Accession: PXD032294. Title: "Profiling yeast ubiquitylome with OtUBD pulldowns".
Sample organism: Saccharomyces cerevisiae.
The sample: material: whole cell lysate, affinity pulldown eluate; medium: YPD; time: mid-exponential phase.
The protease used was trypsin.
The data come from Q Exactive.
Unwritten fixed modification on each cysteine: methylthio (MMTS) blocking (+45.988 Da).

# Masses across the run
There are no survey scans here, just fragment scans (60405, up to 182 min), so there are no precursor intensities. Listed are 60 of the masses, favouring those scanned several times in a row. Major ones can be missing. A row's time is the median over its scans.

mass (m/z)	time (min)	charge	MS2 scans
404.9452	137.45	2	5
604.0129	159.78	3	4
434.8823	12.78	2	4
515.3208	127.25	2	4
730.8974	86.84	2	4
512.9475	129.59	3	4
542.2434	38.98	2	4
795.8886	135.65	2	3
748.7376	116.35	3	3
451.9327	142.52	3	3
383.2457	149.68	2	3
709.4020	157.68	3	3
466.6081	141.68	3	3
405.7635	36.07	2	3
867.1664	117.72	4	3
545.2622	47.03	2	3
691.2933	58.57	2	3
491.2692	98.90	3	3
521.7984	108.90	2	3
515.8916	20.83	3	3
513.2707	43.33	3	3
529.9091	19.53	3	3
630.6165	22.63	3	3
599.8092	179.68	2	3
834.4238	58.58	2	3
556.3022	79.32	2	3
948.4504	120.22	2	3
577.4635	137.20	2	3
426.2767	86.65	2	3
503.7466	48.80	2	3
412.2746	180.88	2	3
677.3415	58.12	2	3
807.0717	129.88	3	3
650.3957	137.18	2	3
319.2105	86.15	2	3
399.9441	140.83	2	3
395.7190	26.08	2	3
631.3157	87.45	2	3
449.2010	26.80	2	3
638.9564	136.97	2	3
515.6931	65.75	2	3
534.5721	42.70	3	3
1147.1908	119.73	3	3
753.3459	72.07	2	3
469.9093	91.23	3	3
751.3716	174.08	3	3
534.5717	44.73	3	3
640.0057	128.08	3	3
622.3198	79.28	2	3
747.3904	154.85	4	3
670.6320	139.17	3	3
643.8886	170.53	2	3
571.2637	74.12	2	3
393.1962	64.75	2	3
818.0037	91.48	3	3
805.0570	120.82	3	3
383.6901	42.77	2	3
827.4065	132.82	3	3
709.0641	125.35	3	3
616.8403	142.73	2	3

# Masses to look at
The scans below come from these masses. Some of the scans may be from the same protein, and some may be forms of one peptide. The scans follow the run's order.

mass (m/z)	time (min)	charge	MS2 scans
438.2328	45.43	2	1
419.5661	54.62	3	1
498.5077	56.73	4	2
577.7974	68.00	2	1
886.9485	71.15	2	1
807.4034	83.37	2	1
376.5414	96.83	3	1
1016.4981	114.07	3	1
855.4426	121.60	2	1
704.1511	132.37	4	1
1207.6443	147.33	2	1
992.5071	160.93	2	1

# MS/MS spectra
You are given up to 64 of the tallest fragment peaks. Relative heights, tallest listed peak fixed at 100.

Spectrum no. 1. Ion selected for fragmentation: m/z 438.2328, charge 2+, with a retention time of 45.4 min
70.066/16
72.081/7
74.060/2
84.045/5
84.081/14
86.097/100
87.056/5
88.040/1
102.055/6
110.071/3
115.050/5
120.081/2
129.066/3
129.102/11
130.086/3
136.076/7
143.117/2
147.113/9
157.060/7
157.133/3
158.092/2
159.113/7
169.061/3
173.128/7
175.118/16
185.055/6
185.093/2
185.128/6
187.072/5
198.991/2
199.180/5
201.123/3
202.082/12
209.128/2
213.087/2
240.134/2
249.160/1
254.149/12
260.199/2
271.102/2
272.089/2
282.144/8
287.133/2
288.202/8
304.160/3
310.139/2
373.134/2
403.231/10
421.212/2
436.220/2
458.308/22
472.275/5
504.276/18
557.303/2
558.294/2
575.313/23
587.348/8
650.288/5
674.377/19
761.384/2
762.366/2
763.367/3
Peak assignments: Imm-E-18 84.045, Imm-L/I 86.097, Imm-N 87.056, Imm-E 102.055, y1-17 158.092, internal EG-18 169.061, y1 175.118, b2-17 185.055, internal EG 187.072, b2 202.082, b3-18 271.102, b3-17 272.089, y2 288.202, y4 458.308, y5 587.348, y6 674.377
Suggested sequence: SNSEGLIR
Reliability: 99%

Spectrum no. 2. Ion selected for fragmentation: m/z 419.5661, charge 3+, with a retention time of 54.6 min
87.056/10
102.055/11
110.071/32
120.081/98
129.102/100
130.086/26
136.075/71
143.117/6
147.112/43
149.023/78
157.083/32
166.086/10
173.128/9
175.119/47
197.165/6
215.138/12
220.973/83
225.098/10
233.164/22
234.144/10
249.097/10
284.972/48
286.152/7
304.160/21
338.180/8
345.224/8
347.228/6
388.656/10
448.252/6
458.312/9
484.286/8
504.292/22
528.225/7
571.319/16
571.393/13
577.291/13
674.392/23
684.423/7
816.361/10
Peak assignments: Imm-E 102.055, Imm-H 110.071, y1-18 129.102, y1-17 130.086, y1 147.112, y2 234.144, y3 347.228, y4 484.286, y5 571.319
Suggested sequence: KIEDSLSHISK
Reliability: 90%

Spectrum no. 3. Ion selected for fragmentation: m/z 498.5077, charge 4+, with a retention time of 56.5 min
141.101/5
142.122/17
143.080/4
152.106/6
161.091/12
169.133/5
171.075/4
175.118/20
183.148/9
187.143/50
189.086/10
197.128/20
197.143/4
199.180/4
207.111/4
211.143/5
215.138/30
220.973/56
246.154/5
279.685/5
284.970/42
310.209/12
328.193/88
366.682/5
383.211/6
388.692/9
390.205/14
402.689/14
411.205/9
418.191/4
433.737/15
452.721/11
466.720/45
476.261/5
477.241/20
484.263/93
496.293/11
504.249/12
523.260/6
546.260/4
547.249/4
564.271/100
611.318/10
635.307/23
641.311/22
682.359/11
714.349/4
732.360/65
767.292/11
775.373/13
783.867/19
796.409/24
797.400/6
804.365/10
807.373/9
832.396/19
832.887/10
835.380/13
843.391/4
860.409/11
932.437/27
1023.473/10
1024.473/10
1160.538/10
Peak assignments: y1 175.118, a2 187.143, b2-18 197.128, b2 215.138, b3-18 310.209, y7^2 366.682, y3 390.205, y4 477.241, y5-18 546.260, y5-17 547.249, y5 564.271, y6 635.307, internal PPTAHH 641.311, y7-18 714.349, y7 732.360, y14^2 783.867, y15^2 832.396, y8-17 843.391, y8 860.409, y9 1023.473, y9 13C 1024.473, y10 1160.538
Suggested sequence: LTIPPTAHHYQPASSSQR
Reliability: 99%

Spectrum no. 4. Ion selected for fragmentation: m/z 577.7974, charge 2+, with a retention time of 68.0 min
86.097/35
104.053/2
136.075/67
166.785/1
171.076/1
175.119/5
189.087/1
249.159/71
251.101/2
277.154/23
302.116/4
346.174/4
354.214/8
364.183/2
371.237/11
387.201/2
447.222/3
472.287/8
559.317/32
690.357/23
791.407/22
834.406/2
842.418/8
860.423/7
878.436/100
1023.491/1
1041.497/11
Peak assignments: Imm-L/I 86.097, Imm-M 104.053, Imm-Y 136.075, internal ST-18 171.076, y1 175.119, internal ST 189.087, a2 249.159, internal YS 251.101, b2 277.154, b3-18 346.174, y3-17 354.214, b3 364.183, y3 371.237, y7-18^2 387.201, b4-18 447.222, y4 472.287, y5 559.317, y6 690.357, y7 791.407, y8-18 860.423, y8 878.436, y9-18 1023.491, y9 1041.497
Suggested sequence: LYSTMSTPVR
Reliability: 99%

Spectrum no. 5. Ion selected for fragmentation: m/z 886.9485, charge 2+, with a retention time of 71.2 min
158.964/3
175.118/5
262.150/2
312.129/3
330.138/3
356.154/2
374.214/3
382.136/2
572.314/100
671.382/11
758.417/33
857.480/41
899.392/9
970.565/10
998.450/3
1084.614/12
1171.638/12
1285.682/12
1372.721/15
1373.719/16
Peak assignments: y1 175.118, b4-18 312.129, b4 330.138, y4 374.214, y6 572.314, y7 671.382, y8 758.417, y9 857.480, y10 970.565, b11-17 998.450, y11 1084.614, y12 1171.638, y13 1285.682, y14 1372.721, y14 13C 1373.719
Suggested sequence: ASNGASNSNIVSVPTGAAR
Reliability: 99%

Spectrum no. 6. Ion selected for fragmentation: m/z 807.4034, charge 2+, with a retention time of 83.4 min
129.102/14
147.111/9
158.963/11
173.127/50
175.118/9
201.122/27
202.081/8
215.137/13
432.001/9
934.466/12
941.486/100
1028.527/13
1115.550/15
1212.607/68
Peak assignments: a2 173.127, y1 175.118, b2 201.122, internal SN 202.081, y7 941.486, y8 1028.527, y9 1115.550, y10 1212.607
Suggested sequence: SLSNPSSPWQQQVR
Reliability: 90%

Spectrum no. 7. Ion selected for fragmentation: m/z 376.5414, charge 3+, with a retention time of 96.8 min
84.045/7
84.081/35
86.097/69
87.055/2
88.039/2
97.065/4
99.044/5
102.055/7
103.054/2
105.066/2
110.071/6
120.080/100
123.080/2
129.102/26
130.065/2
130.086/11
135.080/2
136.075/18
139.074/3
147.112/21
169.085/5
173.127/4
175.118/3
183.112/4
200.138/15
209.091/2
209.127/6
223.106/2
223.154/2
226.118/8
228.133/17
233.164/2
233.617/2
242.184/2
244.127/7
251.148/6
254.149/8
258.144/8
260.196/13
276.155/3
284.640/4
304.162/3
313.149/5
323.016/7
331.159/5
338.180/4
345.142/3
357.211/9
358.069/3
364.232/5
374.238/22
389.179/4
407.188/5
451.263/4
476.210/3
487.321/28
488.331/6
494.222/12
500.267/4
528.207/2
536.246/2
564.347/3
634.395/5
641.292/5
Peak assignments: Imm-K-17 84.081, Imm-L/I 86.097, Imm-N 87.055, a1 88.039, Imm-F 120.080, y1-18 129.102, y1-17 130.086, Imm-Y 136.075, y1 147.112, internal LN-28 200.138, b2-18 226.118, internal LN 228.133, y2-18 242.184, b2 244.127, y2 260.196, b3-18 313.149, b3 331.159, y3-17 357.211, y3 374.238, b4-18 476.210, y4 487.321, b4 494.222, y5 634.395, b5 641.292
Suggested sequence: DKSYFLNLK
Reliability: 99%

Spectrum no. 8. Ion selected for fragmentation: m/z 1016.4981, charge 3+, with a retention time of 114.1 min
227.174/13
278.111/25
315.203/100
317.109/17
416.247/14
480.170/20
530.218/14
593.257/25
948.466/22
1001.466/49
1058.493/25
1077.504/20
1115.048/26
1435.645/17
Peak assignments: internal IL 227.174, b2 278.111, y3 315.203, internal NSD 317.109, y4 416.247, b4 480.170, b5 593.257, y10 948.466, y19^2 1001.466, y20^2 1058.493, y11 1077.504, y21^2 1115.048, y14 1435.645
Suggested sequence: YNSDILLINPNLNKNDEEGSESATTPAK
Reliability: 90%

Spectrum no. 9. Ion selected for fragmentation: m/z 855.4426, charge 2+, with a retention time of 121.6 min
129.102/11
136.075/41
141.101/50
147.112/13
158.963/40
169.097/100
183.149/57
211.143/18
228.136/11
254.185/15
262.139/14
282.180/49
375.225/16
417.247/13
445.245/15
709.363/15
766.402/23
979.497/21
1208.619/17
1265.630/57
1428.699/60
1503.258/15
Peak assignments: y1-18 129.102, Imm-Y 136.075, a2 141.101, y1 147.112, b2 169.097, internal PI-28 183.149, internal PI 211.143, a3 254.185, y2 262.139, b3 282.180, y3 375.225, a4 417.247, b4 445.245, y6 766.402, y8 979.497, y10 1208.619, y11 1265.630, y12 1428.699
Suggested sequence: APIYGTQNVYEVLDK
Reliability: 99%

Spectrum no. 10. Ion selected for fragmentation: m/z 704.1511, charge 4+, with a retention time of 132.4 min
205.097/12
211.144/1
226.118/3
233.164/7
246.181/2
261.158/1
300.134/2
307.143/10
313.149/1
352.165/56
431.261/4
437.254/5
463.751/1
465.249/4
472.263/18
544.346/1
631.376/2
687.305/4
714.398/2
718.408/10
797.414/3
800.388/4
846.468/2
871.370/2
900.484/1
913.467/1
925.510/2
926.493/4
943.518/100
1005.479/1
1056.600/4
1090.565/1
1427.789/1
Peak assignments: none made
Suggested sequence: no reliable match

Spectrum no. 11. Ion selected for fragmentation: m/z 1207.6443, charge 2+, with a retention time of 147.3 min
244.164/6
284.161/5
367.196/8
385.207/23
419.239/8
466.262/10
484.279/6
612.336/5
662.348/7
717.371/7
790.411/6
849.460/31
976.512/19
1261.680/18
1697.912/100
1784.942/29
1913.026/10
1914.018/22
Peak assignments: b3-18 284.161, b4-18 385.207, y3 419.239, b5-18 484.279, b6-18 612.336, y6 662.348, b7 717.371, y7 790.411, y16^2 849.460, y9 976.512, y12 1261.680, y16 1697.912, y17 1784.942, y18 1913.026, y18 13C 1914.018
Suggested sequence: SLTTVQSPPLESVVSVQGSVPFR
Reliability: 90%

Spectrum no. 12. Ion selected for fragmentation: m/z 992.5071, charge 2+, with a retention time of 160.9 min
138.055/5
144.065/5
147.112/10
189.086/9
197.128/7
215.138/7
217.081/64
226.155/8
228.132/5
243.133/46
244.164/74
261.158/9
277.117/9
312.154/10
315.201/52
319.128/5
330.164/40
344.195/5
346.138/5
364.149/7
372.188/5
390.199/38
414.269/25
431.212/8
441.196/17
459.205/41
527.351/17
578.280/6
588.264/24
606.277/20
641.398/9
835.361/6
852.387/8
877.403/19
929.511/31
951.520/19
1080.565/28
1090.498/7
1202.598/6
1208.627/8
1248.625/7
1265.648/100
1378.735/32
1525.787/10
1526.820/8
Peak assignments: y1 147.112, a2 189.086, internal EL-28 215.138, b2 217.081, y2-18 226.155, internal NI 228.132, internal EL 243.133, y2 244.164, internal FL 261.158, internal EF 277.117, b3-18 312.154, y3 315.201, b3 330.164, internal LEF-18 372.188, internal LEF 390.199, y4 414.269, a4 431.212, b4-18 441.196, b4 459.205, y5 527.351, a5 578.280, b5-18 588.264, b5 606.277, y6 641.398, y8 951.520, y9 1080.565, y10 1208.627, y11-17 1248.625, y11 1265.648, y12 1378.735, y13 1525.787
Suggested sequence: SELEFLGQEYFNIVAPK
Reliability: 99%

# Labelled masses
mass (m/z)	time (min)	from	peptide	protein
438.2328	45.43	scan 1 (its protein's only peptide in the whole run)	SNSEGLIR	RSC58 (rests on one peptide)
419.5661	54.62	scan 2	KIEDSLSHISK	GCN2
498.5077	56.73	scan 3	LTIPPTAHHYQPASSSQR	LDB19
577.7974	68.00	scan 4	LYSTMSTPVR	LDB19
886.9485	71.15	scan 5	ASNGASNSNIVSVPTGAAR	LDB19
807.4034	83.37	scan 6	SLSNPSSPWQQQVR	GCN2
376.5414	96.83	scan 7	DKSYFLNLK	GET4
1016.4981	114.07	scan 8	YNSDILLINPNLNKNDEEGSESATTPAK	OCH1
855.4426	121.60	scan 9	APIYGTQNVYEVLDK	GCN2
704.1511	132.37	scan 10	unassigned	-
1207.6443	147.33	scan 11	SLTTVQSPPLESVVSVQGSVPFR	LDB19
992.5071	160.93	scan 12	SELEFLGQEYFNIVAPK	GET4

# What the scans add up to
- Scans 2, 6 and 9: 3 peptides of eIF-2-alpha kinase GCN2 (GCN2, P15442). These scans cover residues 996-1009, 1069-1083 and 1264-1274 of its 1659 residues.
- Scans 3, 4, 5 and 11: 4 peptides of Protein LDB19 (LDB19, Q12502). These scans cover residues 635-653, 704-713 and 750-790 of its 818 residues.
- Scans 7 and 12: 2 peptides of Golgi to ER traffic protein 4 (GET4, Q12125). These scans cover residues 259-267 and 279-295 of its 312 residues.